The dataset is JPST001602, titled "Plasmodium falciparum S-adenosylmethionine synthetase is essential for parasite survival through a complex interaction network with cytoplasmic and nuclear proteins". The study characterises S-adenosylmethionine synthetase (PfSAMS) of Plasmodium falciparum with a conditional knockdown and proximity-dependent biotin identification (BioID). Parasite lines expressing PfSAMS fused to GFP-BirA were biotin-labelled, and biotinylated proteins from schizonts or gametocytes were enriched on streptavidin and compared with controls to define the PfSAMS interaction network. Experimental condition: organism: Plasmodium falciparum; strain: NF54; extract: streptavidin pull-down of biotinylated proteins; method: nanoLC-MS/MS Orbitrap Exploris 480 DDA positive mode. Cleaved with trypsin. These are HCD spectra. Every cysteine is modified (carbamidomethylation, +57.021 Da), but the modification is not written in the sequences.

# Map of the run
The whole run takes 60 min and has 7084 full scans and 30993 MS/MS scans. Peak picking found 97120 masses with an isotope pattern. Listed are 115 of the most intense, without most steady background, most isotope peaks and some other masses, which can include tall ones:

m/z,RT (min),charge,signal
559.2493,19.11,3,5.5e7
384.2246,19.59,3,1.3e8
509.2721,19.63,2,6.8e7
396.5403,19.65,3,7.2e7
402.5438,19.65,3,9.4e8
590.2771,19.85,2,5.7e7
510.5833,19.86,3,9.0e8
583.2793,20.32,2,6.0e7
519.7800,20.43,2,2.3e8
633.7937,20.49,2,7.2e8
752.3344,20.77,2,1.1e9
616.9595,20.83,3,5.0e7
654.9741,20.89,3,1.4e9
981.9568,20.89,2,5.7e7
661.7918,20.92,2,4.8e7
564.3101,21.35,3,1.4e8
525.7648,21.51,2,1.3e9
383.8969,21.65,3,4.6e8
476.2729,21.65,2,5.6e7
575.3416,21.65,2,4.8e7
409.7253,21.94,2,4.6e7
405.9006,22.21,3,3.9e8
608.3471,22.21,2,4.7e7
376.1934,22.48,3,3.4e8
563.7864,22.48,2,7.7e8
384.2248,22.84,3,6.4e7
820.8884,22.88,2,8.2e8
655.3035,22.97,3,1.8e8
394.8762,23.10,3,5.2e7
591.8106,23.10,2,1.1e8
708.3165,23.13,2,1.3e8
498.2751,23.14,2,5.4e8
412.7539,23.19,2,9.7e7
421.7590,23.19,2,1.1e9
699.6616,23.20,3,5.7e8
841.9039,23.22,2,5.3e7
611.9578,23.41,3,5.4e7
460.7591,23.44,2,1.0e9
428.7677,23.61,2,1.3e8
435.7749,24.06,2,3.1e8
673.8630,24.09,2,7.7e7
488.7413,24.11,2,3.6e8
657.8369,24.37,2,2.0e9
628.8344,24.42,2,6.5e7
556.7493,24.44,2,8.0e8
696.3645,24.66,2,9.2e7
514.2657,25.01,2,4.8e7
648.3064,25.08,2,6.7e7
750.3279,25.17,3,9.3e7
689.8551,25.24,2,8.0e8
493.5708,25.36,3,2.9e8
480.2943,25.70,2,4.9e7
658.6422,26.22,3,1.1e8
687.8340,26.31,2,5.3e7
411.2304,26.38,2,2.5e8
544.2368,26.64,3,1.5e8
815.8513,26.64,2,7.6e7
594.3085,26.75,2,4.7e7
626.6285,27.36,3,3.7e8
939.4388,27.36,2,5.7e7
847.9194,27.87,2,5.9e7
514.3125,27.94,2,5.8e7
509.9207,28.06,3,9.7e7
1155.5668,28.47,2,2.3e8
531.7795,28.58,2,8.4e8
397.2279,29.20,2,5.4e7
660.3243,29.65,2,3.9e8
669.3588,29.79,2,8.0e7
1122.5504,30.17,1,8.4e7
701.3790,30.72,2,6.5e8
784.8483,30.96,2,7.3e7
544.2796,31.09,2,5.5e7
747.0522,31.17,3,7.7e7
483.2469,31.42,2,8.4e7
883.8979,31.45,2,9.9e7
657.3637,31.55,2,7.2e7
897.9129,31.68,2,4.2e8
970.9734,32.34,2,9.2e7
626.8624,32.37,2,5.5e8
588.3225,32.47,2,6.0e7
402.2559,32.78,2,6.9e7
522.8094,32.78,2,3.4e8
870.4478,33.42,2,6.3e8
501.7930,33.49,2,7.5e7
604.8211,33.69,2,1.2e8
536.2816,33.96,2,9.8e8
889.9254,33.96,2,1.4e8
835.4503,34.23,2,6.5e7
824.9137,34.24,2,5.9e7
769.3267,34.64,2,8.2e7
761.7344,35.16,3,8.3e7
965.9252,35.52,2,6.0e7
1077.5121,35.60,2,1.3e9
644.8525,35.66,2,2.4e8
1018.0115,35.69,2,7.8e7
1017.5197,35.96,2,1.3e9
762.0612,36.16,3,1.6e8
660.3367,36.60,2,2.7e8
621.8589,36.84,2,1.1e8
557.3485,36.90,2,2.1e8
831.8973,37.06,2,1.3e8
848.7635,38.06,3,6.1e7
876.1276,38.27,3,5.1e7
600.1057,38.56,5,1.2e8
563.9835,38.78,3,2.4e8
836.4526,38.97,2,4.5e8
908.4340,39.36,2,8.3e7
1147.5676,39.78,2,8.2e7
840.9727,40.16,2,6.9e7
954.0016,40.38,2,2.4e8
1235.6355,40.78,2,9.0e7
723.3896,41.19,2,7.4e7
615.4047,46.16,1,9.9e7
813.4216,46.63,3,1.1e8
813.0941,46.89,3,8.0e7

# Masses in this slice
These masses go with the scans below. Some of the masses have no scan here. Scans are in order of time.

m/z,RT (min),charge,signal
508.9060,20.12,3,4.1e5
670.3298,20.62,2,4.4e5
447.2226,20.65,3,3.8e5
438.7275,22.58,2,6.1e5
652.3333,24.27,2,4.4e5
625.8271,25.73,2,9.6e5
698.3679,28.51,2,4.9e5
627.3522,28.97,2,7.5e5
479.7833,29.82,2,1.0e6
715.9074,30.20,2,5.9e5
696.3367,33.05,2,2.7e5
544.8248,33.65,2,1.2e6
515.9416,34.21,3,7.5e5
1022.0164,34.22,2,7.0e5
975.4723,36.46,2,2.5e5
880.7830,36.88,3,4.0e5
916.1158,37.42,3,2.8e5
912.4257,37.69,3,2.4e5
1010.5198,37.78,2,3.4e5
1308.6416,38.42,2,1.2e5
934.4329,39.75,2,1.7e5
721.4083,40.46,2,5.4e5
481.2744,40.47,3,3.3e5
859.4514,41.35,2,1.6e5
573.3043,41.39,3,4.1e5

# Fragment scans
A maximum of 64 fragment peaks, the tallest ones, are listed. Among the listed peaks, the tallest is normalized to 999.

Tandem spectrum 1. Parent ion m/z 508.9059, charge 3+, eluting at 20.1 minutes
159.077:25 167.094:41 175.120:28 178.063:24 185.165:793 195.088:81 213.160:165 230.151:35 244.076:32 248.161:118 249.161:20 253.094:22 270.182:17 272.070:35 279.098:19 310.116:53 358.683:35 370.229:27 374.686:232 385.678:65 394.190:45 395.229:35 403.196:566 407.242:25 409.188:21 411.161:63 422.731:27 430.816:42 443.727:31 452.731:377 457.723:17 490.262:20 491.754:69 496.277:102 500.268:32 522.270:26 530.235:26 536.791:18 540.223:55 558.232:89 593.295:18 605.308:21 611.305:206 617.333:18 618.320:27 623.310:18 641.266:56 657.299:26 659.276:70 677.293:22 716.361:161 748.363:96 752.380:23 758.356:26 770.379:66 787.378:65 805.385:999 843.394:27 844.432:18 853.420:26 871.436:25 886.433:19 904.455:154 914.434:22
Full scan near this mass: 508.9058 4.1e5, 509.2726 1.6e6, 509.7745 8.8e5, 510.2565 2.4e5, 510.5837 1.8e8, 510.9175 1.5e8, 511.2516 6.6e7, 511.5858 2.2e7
Likeliest peptide: ECYDIKPESVER
ID confidence: 0.90
Alternatives: none in contention
Peak annotations: 175.120 is y1, 272.070 is b2-H2O, 358.683 is y6^2, 422.731 is y7^2, 490.262 is y4, 536.791 is y9^2, 618.320 is y10^2, 716.361 is y6

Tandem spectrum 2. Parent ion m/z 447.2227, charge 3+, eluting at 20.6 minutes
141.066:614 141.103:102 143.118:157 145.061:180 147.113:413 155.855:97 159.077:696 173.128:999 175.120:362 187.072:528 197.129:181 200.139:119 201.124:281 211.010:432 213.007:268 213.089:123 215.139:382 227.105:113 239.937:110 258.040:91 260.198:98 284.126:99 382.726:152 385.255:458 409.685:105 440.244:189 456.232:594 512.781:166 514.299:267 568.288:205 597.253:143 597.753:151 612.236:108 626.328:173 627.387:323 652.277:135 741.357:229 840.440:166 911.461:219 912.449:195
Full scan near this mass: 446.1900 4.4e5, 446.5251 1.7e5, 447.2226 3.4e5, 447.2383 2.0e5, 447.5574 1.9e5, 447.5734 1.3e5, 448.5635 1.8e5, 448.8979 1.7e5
Likeliest peptide: GEEIGLDHDNIK
ID confidence: 0.99
Alternatives: none in contention
Peak annotations: 147.113 is y1, 159.077 is a2, 187.072 is b2, 260.198 is y2, 456.232 is y8^2, 512.781 is y9^2, 568.288 is y10-H2O^2, 626.328 is y5, 741.357 is y6, 911.461 is y8

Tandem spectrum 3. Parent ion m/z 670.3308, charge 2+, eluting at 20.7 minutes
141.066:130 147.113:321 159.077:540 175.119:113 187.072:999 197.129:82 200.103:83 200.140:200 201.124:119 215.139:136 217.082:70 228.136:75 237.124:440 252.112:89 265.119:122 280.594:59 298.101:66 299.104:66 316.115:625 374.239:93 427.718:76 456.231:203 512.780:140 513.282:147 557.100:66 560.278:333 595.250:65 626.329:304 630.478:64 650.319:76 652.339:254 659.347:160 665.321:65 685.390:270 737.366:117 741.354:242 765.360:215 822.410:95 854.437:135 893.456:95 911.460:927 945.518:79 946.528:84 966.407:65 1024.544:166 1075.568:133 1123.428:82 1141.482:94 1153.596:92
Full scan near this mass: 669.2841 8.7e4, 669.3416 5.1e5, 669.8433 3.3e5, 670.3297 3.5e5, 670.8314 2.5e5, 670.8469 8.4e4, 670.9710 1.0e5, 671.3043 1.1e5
Same neutral mass as scan 2, in a different charge state and at about the same time. Recurring here: that scan's b2, y1, y5, y6, y8, y8^2 and y9^2.
Likeliest peptide: GEEIGLDHDNIK
ID confidence: 0.99
Alternatives: none in contention
Peak annotations: 147.113 is y1, 159.077 is a2, 187.072 is b2, 200.140 is internal-NI-CO, 228.136 is internal-NI, 298.101 is b3-H2O, 316.115 is b3, 374.239 is y3, 427.718 is y7^2, 456.231 is y8^2, 512.780 is y9^2, 513.282 is y9^2 isotope, 626.329 is y5, 741.354 is y6, 854.437 is y7, 893.456 is y8-H2O, 911.460 is y8, 966.407 is b9, 1024.544 is y9, 1153.596 is y10

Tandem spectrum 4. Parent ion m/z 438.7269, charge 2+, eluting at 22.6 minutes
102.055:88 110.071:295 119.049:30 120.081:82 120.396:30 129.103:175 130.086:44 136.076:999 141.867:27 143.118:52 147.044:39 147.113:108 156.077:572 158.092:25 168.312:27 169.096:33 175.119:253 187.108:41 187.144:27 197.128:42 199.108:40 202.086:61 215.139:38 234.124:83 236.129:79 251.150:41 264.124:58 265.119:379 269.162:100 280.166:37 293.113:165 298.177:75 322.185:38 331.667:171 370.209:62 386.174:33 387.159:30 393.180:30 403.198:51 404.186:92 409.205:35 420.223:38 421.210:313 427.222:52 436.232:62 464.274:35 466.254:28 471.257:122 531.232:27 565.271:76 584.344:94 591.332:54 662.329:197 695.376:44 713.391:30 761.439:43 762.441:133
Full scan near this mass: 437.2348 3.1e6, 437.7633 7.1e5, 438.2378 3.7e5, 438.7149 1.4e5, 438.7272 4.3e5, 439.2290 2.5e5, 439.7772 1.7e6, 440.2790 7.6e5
Likeliest peptide: YEITTIH
ID confidence: 0.99
Alternatives: none in contention
Peak annotations: 102.055 is imm E, 110.071 is imm H, 136.076 is imm Y, 156.077 is y1, 187.144 is internal-IT-CO, 197.128 is internal-IT-H2O, 215.139 is internal-IT, 236.129 is y4^2, 251.150 is y2-H2O, 265.119 is a2, 269.162 is y2, 293.113 is b2, 370.209 is y3, 471.257 is y4, 584.344 is y5, 695.376 is y6-H2O, 713.391 is y6

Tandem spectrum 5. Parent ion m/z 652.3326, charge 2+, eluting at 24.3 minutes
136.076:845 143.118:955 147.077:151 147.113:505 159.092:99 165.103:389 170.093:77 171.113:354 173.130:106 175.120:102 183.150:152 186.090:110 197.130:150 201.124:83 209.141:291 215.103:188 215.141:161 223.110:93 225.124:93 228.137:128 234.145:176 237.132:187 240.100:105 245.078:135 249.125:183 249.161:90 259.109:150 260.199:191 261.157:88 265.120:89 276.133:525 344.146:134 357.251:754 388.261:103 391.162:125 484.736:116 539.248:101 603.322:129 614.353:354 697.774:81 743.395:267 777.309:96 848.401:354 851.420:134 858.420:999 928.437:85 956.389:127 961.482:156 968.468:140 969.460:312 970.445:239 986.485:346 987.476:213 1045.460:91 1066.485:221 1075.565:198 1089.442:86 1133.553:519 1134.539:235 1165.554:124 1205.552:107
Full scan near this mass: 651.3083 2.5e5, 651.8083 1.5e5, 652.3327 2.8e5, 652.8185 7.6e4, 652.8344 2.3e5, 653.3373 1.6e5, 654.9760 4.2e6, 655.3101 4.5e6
Likeliest peptide: AVFQDEGAEPLK
ID confidence: 0.99
Alternatives: none in contention
Peak annotations: 143.118 is a2, 147.113 is y1, 171.113 is b2, 245.078 is internal-DE, 260.199 is y2, 276.133 is internal-FQ, 357.251 is y3, 391.162 is internal-FQD, 484.736 is y9-H2O^2, 614.353 is y6, 743.395 is y7, 858.420 is y8, 968.468 is y9-H2O, 969.460 is y9-NH3, 986.485 is y9, 1133.553 is y10

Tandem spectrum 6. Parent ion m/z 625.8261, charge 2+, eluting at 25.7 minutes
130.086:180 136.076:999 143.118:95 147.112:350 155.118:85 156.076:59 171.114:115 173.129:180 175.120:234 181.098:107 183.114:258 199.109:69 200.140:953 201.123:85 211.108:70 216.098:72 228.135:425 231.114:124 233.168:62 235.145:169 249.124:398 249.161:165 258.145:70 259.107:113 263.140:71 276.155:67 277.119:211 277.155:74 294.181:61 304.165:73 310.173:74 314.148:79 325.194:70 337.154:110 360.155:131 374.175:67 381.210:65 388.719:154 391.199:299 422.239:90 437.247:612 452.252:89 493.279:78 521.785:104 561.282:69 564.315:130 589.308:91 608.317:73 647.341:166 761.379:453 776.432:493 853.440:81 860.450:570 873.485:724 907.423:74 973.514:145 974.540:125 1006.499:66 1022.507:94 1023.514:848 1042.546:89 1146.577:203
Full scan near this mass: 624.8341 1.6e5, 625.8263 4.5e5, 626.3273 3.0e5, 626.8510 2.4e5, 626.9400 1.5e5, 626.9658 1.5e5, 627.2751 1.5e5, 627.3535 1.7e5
Likeliest peptide: NLYVNTLEER
ID confidence: 0.99
Alternatives: none in contention
Peak annotations: 136.076 is imm Y, 175.120 is y1, 200.140 is a2, 211.108 is b2-NH3, 216.098 is internal-NT, 228.135 is b2, 235.145 is internal-YV-CO, 249.161 is internal-LY-CO, 263.140 is internal-YV, 277.155 is internal-LY, 304.165 is y2, 374.175 is b3-NH3, 391.199 is b3, 647.341 is y5, 761.379 is y6, 860.450 is y7, 1006.499 is y8-NH3, 1023.514 is y8

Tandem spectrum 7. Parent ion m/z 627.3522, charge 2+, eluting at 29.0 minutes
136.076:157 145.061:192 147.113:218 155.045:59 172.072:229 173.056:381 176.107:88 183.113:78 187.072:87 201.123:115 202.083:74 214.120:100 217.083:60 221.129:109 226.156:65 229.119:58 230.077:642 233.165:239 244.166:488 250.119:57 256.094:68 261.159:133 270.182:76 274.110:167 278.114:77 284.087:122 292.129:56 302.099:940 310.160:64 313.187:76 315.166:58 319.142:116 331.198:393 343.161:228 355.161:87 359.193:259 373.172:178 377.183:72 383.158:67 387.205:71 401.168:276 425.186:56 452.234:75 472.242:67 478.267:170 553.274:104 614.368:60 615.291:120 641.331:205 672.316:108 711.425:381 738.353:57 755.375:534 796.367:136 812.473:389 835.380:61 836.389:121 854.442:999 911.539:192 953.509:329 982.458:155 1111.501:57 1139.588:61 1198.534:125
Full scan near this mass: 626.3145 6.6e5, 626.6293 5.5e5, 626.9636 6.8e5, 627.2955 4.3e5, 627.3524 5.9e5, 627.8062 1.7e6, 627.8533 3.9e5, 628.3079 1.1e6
Likeliest peptide: DNLVTPK(+226.08)IK
ID confidence: 0.90
Alternatives: none in contention
Peak annotations: 147.113 is y1, 202.083 is a2, 230.077 is b2, 315.166 is a3, 343.161 is b3, 614.368 is y3, 711.425 is y4, 812.473 is y5, 911.539 is y6

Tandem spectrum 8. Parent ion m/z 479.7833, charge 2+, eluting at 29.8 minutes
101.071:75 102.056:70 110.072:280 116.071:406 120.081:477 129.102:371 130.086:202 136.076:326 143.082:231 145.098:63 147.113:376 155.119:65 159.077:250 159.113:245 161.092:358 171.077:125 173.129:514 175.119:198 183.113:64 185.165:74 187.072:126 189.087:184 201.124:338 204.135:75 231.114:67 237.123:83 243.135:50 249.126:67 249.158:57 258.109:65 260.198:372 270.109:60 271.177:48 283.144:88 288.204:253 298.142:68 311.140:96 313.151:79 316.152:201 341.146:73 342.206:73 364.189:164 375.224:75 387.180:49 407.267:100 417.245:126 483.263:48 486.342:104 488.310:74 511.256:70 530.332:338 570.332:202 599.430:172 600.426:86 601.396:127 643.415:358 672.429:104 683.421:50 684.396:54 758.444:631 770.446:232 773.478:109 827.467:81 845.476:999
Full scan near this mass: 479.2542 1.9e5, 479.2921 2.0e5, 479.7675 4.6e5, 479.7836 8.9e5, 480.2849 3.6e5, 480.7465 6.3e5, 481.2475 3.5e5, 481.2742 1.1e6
Likeliest peptide: ISDIIELR
ID confidence: 0.99
Alternatives: none in contention
Peak annotations: 102.056 is imm E, 173.129 is a2, 175.119 is y1, 183.113 is b2-H2O, 201.124 is b2, 271.177 is y2-NH3, 288.204 is y2, 298.142 is b3-H2O, 316.152 is b3, 342.206 is internal-DII, 417.245 is y3, 530.332 is y4, 643.415 is y5, 758.444 is y6, 827.467 is y7-H2O, 845.476 is y7

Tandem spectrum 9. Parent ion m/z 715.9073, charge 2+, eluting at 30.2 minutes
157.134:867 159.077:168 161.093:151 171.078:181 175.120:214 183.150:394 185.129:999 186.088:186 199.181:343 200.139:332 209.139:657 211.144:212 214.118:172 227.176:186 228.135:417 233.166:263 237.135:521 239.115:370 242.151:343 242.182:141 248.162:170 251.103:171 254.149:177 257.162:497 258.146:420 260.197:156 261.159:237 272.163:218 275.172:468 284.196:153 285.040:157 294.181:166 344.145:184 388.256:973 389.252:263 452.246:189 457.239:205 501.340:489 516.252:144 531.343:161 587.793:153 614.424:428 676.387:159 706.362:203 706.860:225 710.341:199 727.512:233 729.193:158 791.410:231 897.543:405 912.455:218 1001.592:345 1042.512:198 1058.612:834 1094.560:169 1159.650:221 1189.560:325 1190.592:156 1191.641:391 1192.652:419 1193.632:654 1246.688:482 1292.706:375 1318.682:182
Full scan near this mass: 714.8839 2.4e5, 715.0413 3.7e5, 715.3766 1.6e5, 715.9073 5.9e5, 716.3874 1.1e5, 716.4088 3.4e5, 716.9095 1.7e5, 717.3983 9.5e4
Likeliest peptide: IASTGCNLLIIQK
ID confidence: 0.99
Alternatives: none in contention
Peak annotations: 157.134 is a2, 185.129 is b2, 254.149 is b3-H2O, 257.162 is y2-H2O, 258.146 is y2-NH3, 272.163 is b3, 275.172 is y2, 388.256 is y3, 501.340 is y4, 614.424 is y5, 727.512 is y6, 912.455 is b9-H2O, 1001.592 is y8, 1058.612 is y9, 1159.650 is y10, 1246.688 is y11

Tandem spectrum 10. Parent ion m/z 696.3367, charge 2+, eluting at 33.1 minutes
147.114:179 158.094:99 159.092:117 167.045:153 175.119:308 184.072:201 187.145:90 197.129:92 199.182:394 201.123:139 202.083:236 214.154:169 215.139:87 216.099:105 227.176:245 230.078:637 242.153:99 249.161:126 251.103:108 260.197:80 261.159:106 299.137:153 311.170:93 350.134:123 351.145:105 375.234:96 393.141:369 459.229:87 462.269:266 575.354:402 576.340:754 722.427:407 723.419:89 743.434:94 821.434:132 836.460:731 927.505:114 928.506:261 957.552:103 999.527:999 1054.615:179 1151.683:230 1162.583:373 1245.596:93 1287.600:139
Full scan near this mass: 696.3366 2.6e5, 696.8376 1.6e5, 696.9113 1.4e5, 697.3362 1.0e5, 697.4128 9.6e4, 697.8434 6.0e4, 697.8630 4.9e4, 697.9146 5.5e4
Likeliest peptide: NDYYNFLSTVR
ID confidence: 0.99
Alternatives: none in contention
Peak annotations: 158.094 is y1-NH3, 175.119 is y1, 201.123 is internal-LS, 202.083 is a2, 230.078 is b2, 261.159 is internal-FL, 375.234 is y3, 393.141 is b3, 462.269 is y4, 575.354 is y5, 722.427 is y6, 836.460 is y7, 999.527 is y8, 1162.583 is y9

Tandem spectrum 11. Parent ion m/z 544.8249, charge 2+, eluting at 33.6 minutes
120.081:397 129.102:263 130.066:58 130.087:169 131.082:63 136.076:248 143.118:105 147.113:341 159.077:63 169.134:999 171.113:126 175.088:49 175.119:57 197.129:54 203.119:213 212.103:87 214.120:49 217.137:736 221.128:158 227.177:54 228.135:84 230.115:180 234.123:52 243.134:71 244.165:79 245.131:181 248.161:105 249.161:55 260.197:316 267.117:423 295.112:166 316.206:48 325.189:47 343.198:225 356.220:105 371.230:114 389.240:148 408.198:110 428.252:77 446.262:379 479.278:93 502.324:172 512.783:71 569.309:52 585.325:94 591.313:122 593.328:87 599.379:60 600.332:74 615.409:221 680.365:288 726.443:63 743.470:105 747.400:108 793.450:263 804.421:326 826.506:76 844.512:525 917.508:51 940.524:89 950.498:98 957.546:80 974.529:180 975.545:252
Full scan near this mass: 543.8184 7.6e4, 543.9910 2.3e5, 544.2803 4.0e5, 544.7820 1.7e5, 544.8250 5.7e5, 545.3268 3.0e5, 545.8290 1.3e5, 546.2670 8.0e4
Likeliest peptide: LMTQLIELK
ID confidence: 0.99
Alternatives: none in contention
Peak annotations: 129.102 is y1-H2O, 130.087 is y1-NH3, 147.113 is y1, 217.137 is a2, 245.131 is b2, 260.197 is y2, 325.189 is internal-TQL-H2O, 343.198 is internal-TQL, 356.220 is internal-LIE, 371.230 is y3-H2O, 389.240 is y3, 479.278 is y8-H2O^2, 502.324 is y4, 569.309 is b5-H2O, 615.409 is y5, 726.443 is y6-NH3, 743.470 is y6, 826.506 is y7-H2O, 844.512 is y7, 957.546 is y8-H2O, 975.545 is y8

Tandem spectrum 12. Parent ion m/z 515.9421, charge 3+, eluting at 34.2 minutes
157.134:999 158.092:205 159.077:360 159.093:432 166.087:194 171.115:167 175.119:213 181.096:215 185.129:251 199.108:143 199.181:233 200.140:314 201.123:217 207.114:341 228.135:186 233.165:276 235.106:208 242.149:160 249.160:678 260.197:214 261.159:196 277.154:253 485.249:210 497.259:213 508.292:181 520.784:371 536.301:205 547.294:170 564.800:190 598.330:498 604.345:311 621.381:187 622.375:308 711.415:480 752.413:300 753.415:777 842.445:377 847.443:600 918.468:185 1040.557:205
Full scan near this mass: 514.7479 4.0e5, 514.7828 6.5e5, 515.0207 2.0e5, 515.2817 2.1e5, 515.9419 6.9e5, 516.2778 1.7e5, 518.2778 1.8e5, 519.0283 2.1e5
Likeliest peptide: TGLFSPTMLINSHK
ID confidence: 0.90
Alternatives: none in contention
Peak annotations: 159.077 is b2, 485.249 is y4, 520.784 is y9^2, 598.330 is y5, 711.415 is y6, 842.445 is y7, 1040.557 is y9

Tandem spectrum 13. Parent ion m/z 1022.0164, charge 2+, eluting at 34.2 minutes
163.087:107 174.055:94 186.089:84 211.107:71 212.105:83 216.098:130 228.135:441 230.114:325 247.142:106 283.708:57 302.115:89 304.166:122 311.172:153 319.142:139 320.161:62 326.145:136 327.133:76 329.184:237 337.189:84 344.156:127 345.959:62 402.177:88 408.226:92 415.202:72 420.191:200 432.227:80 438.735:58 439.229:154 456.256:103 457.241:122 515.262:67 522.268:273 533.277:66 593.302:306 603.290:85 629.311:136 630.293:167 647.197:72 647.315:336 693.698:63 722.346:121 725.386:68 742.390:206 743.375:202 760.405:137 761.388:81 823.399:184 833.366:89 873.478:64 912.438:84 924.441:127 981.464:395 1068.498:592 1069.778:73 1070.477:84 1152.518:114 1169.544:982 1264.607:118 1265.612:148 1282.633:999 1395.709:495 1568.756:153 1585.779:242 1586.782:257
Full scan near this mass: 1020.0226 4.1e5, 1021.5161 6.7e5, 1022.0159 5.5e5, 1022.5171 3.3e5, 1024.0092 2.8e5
Likeliest peptide: no confident match

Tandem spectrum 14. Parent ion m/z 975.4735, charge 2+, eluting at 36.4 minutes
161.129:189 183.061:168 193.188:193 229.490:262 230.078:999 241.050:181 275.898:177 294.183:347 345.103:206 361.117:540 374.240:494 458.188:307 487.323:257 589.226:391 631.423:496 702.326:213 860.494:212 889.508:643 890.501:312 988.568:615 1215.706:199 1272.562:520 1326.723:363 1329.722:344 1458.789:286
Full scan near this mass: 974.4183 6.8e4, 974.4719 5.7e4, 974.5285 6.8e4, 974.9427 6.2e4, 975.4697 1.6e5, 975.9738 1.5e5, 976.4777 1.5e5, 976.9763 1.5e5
Likeliest peptide: DNMMENNLVTDSVINIK
ID confidence: 0.99
Alternatives: none in contention
Peak annotations: 230.078 is b2, 361.117 is b3, 374.240 is y3, 487.323 is y4, 889.508 is y8, 988.568 is y9, 1215.706 is y11, 1329.722 is y12, 1458.789 is y13

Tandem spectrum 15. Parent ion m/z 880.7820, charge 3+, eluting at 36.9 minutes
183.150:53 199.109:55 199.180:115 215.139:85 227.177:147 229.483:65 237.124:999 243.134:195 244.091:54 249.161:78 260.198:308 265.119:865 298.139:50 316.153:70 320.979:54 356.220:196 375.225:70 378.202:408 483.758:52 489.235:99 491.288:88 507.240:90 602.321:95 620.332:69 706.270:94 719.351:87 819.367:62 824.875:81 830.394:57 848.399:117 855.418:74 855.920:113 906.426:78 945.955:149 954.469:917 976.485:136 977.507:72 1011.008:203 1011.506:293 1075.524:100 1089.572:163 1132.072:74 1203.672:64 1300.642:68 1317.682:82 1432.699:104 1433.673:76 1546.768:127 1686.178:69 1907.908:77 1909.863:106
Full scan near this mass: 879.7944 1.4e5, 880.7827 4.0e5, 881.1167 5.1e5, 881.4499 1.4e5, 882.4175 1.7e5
Likeliest peptide: TYILELPTYNDDIIKENETDLK
ID confidence: 0.99
Alternatives: none in contention
Peak annotations: 199.109 is internal-PT, 199.180 is internal-IL-CO, 215.139 is internal-LE-CO, 227.177 is internal-IL, 237.124 is a2, 243.134 is internal-LE, 244.091 is internal-EN, 260.198 is y2, 265.119 is b2, 356.220 is internal-ILE, 375.225 is y3, 378.202 is b3, 491.288 is b4, 602.321 is b5-H2O, 620.332 is b5, 706.270 is internal-PTYNDD, 719.351 is y6, 830.394 is y7-H2O, 848.399 is y7, 855.418 is y14^2, 855.920 is y14^2 isotope, 945.955 is y16-NH3^2, 954.469 is y16^2, 976.485 is y8, 1011.008 is y17^2, 1011.506 is y17^2 isotope, 1075.524 is y18^2, 1089.572 is y9, 1132.072 is y19^2, 1300.642 is y11-NH3, 1317.682 is y11, 1432.699 is y12, 1546.768 is y13, 1907.908 is y16

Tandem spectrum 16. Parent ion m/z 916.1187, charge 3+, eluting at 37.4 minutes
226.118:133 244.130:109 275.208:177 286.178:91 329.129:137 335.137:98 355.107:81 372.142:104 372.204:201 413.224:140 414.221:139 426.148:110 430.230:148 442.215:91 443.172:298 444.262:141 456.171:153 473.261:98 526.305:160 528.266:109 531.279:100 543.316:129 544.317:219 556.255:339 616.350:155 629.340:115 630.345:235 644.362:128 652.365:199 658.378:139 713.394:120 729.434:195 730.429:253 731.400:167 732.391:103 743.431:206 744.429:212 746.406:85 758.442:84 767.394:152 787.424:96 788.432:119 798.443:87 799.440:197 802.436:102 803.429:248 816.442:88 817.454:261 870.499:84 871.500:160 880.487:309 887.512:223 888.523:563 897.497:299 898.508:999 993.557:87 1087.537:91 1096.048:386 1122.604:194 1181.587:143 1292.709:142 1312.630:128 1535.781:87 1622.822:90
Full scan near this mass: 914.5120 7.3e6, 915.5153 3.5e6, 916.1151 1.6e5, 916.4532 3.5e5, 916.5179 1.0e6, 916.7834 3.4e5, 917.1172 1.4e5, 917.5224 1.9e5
Likeliest peptide: NPCAIPQDDLSNEGIEIIDYVDKK
ID confidence: 0.90
Alternatives: none in contention
Peak annotations: 275.208 is y2, 329.129 is internal-PCA, 355.107 is b3-NH3, 426.148 is b4-NH3, 442.215 is internal-PCAI, 443.172 is b4, 456.171 is internal-PQDD, 556.255 is b5, 652.365 is y5, 767.394 is y6, 880.487 is y7, 993.557 is y8, 1087.537 is y19-NH3^2, 1096.048 is y19^2, 1122.604 is y9, 1292.709 is y11, 1535.781 is y13, 1622.822 is y14

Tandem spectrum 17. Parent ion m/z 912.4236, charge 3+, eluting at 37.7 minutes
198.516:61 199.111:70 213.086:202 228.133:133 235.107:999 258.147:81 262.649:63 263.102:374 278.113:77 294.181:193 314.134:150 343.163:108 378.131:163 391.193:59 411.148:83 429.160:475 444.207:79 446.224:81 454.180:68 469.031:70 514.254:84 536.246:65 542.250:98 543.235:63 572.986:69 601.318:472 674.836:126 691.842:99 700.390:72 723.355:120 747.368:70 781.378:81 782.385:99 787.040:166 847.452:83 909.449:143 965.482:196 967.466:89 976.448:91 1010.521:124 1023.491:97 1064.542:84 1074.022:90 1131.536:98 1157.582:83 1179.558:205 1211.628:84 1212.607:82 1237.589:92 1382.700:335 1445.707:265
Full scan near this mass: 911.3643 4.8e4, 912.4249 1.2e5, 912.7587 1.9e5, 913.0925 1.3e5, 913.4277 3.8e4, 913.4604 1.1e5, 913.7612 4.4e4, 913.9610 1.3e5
Likeliest peptide: DFDPDTDILEEPHFVDSQNNIFK
ID confidence: 0.90
Alternatives: none in contention
Peak annotations: 235.107 is a2, 263.102 is b2, 294.181 is y2, 314.134 is internal-PDT, 378.131 is b3, 429.160 is internal-DPDT, 542.250 is internal-PDTDI, 674.836 is y11^2, 723.355 is y12^2, 965.482 is y8, 1064.542 is y9, 1179.558 is y20^2, 1211.628 is y10, 1445.707 is y12

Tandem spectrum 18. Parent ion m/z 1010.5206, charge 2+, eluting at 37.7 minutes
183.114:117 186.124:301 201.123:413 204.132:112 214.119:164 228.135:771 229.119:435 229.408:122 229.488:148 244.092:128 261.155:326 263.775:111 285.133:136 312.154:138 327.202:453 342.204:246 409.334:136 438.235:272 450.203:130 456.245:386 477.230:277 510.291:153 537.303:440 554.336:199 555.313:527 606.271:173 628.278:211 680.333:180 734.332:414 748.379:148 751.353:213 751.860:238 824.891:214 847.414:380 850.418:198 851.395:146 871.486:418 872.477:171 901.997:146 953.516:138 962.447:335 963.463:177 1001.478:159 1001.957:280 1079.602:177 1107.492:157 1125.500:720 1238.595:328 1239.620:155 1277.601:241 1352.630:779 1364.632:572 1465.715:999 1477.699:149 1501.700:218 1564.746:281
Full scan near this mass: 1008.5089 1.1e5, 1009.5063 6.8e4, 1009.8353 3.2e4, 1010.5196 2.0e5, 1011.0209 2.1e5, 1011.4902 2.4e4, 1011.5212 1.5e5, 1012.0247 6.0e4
Likeliest peptide: EVLNVLNIYDIQESENK
ID confidence: 0.99
Alternatives: none in contention
Peak annotations: 186.124 is internal-NV-CO, 201.123 is a2, 214.119 is internal-NV, 228.135 is internal-LN, 229.119 is b2, 244.092 is internal-EN, 261.155 is y2, 327.202 is internal-VLN, 342.204 is b3, 438.235 is b4-H2O, 456.245 is b4, 477.230 is y4, 537.303 is b5-H2O, 555.313 is b5, 606.271 is y5, 734.332 is y6, 847.414 is y7, 962.447 is y8, 1107.492 is y9-H2O, 1125.500 is y9, 1238.595 is y10, 1352.630 is y11, 1465.715 is y12

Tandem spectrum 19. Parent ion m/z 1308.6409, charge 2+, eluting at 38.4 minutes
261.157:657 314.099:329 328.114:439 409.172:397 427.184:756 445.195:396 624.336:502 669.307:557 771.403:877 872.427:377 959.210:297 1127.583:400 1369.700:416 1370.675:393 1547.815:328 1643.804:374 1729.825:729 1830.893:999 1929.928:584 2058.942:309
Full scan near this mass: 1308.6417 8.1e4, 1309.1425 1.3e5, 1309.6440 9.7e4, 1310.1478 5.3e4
Likeliest peptide: EESVIEVTSSSVNQENIFSYINK
ID confidence: 0.90
Alternatives: none in contention
Peak annotations: 261.157 is y2, 328.114 is b3-H2O, 427.184 is b4-H2O, 445.195 is b4, 624.336 is y5, 669.307 is b6-H2O, 771.403 is y6, 1127.583 is y9, 1369.700 is y11, 1729.825 is y15, 1830.893 is y16, 1929.928 is y17

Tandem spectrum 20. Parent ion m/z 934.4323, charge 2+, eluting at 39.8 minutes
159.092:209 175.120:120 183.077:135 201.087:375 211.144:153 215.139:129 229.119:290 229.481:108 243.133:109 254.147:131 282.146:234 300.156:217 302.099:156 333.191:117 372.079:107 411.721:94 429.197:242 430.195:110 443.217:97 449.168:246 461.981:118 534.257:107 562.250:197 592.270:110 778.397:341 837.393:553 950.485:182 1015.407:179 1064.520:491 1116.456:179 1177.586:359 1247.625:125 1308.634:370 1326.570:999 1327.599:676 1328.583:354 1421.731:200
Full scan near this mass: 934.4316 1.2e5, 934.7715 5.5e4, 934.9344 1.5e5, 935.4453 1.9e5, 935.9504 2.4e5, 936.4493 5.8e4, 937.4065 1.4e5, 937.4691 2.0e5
Likeliest peptide: no peptide assigned

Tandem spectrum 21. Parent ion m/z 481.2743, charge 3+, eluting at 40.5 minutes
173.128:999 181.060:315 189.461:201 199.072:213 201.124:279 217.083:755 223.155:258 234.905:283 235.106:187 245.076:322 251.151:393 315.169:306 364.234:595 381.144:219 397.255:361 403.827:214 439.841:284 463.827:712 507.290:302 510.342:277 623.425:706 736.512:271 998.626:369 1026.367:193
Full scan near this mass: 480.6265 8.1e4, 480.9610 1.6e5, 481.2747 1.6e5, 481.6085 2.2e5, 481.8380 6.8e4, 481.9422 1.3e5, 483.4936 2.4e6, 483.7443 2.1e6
Likeliest peptide: DESLNFLLIHLK
ID confidence: 0.90
Alternatives: none in contention
Peak annotations: 217.083 is a2, 245.076 is b2, 315.169 is internal-SLN, 364.234 is internal-LIH, 397.255 is y3, 510.342 is y4, 623.425 is y5, 736.512 is y6

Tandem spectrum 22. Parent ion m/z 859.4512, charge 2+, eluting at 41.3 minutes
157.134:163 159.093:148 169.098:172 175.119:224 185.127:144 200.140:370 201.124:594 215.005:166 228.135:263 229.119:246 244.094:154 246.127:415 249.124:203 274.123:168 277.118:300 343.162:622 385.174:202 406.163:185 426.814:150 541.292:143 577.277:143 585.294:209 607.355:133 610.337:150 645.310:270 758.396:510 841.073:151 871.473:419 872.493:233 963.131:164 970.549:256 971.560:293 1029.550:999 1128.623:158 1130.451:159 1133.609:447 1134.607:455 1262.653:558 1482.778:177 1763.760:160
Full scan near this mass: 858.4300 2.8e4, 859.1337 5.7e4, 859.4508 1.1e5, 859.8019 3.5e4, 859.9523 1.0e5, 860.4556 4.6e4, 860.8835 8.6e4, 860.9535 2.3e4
Likeliest peptide: DLNIEYVIIGHFER
ID confidence: 0.99
Alternatives: none in contention
Peak annotations: 175.119 is y1, 201.124 is a2, 229.119 is b2, 343.162 is b3, 585.294 is b5, 645.310 is y5, 758.396 is y6, 871.473 is y7, 970.549 is y8, 971.560 is y8 isotope, 1133.609 is y9, 1134.607 is y9 isotope, 1262.653 is y10

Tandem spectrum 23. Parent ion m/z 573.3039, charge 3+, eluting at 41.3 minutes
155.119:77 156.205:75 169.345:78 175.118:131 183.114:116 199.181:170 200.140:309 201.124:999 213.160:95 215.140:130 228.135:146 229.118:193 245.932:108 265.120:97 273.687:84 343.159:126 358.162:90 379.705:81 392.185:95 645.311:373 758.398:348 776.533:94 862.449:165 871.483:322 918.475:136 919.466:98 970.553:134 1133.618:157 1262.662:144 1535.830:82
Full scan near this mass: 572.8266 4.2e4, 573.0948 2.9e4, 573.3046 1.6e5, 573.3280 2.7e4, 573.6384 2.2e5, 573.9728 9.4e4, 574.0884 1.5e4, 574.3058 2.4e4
Same neutral mass as scan 22, in a different charge state and at about the same time. Recurring here: scan 22's b3, y1, y5, y6, y7, y8, y9 and y10.
Likeliest peptide: DLNIEYVIIGHFER
ID confidence: 0.99
Alternatives: none in contention
Peak annotations: 175.118 is y1, 200.140 is internal-LN-CO, 201.124 is a2, 213.160 is internal-VI, 228.135 is internal-LN, 229.118 is b2, 343.159 is b3, 379.705 is y6^2, 392.185 is internal-EYV, 645.311 is y5, 758.398 is y6, 871.483 is y7, 970.553 is y8, 1133.618 is y9, 1262.662 is y10

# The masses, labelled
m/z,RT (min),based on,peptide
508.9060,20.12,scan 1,ECYDIKPESVER
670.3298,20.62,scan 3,GEEIGLDHDNIK
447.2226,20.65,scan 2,GEEIGLDHDNIK
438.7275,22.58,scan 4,YEITTIH
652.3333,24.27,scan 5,AVFQDEGAEPLK
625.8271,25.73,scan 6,NLYVNTLEER
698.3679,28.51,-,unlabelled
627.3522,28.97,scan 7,DNLVTPK(+226.08)IK
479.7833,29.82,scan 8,ISDIIELR
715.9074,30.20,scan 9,IASTGCNLLIIQK
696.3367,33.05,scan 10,NDYYNFLSTVR
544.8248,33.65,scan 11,LMTQLIELK
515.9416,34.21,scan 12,TGLFSPTMLINSHK
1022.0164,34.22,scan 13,unlabelled
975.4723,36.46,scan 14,DNMMENNLVTDSVINIK
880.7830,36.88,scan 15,TYILELPTYNDDIIKENETDLK
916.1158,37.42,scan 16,NPCAIPQDDLSNEGIEIIDYVDKK
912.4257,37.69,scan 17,DFDPDTDILEEPHFVDSQNNIFK
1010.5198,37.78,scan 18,EVLNVLNIYDIQESENK
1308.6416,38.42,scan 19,EESVIEVTSSSVNQENIFSYINK
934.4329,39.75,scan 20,unlabelled
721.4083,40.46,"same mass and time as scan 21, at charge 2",DESLNFLLIHLK
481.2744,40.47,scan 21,DESLNFLLIHLK
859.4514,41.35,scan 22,DLNIEYVIIGHFER
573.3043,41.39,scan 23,DLNIEYVIIGHFER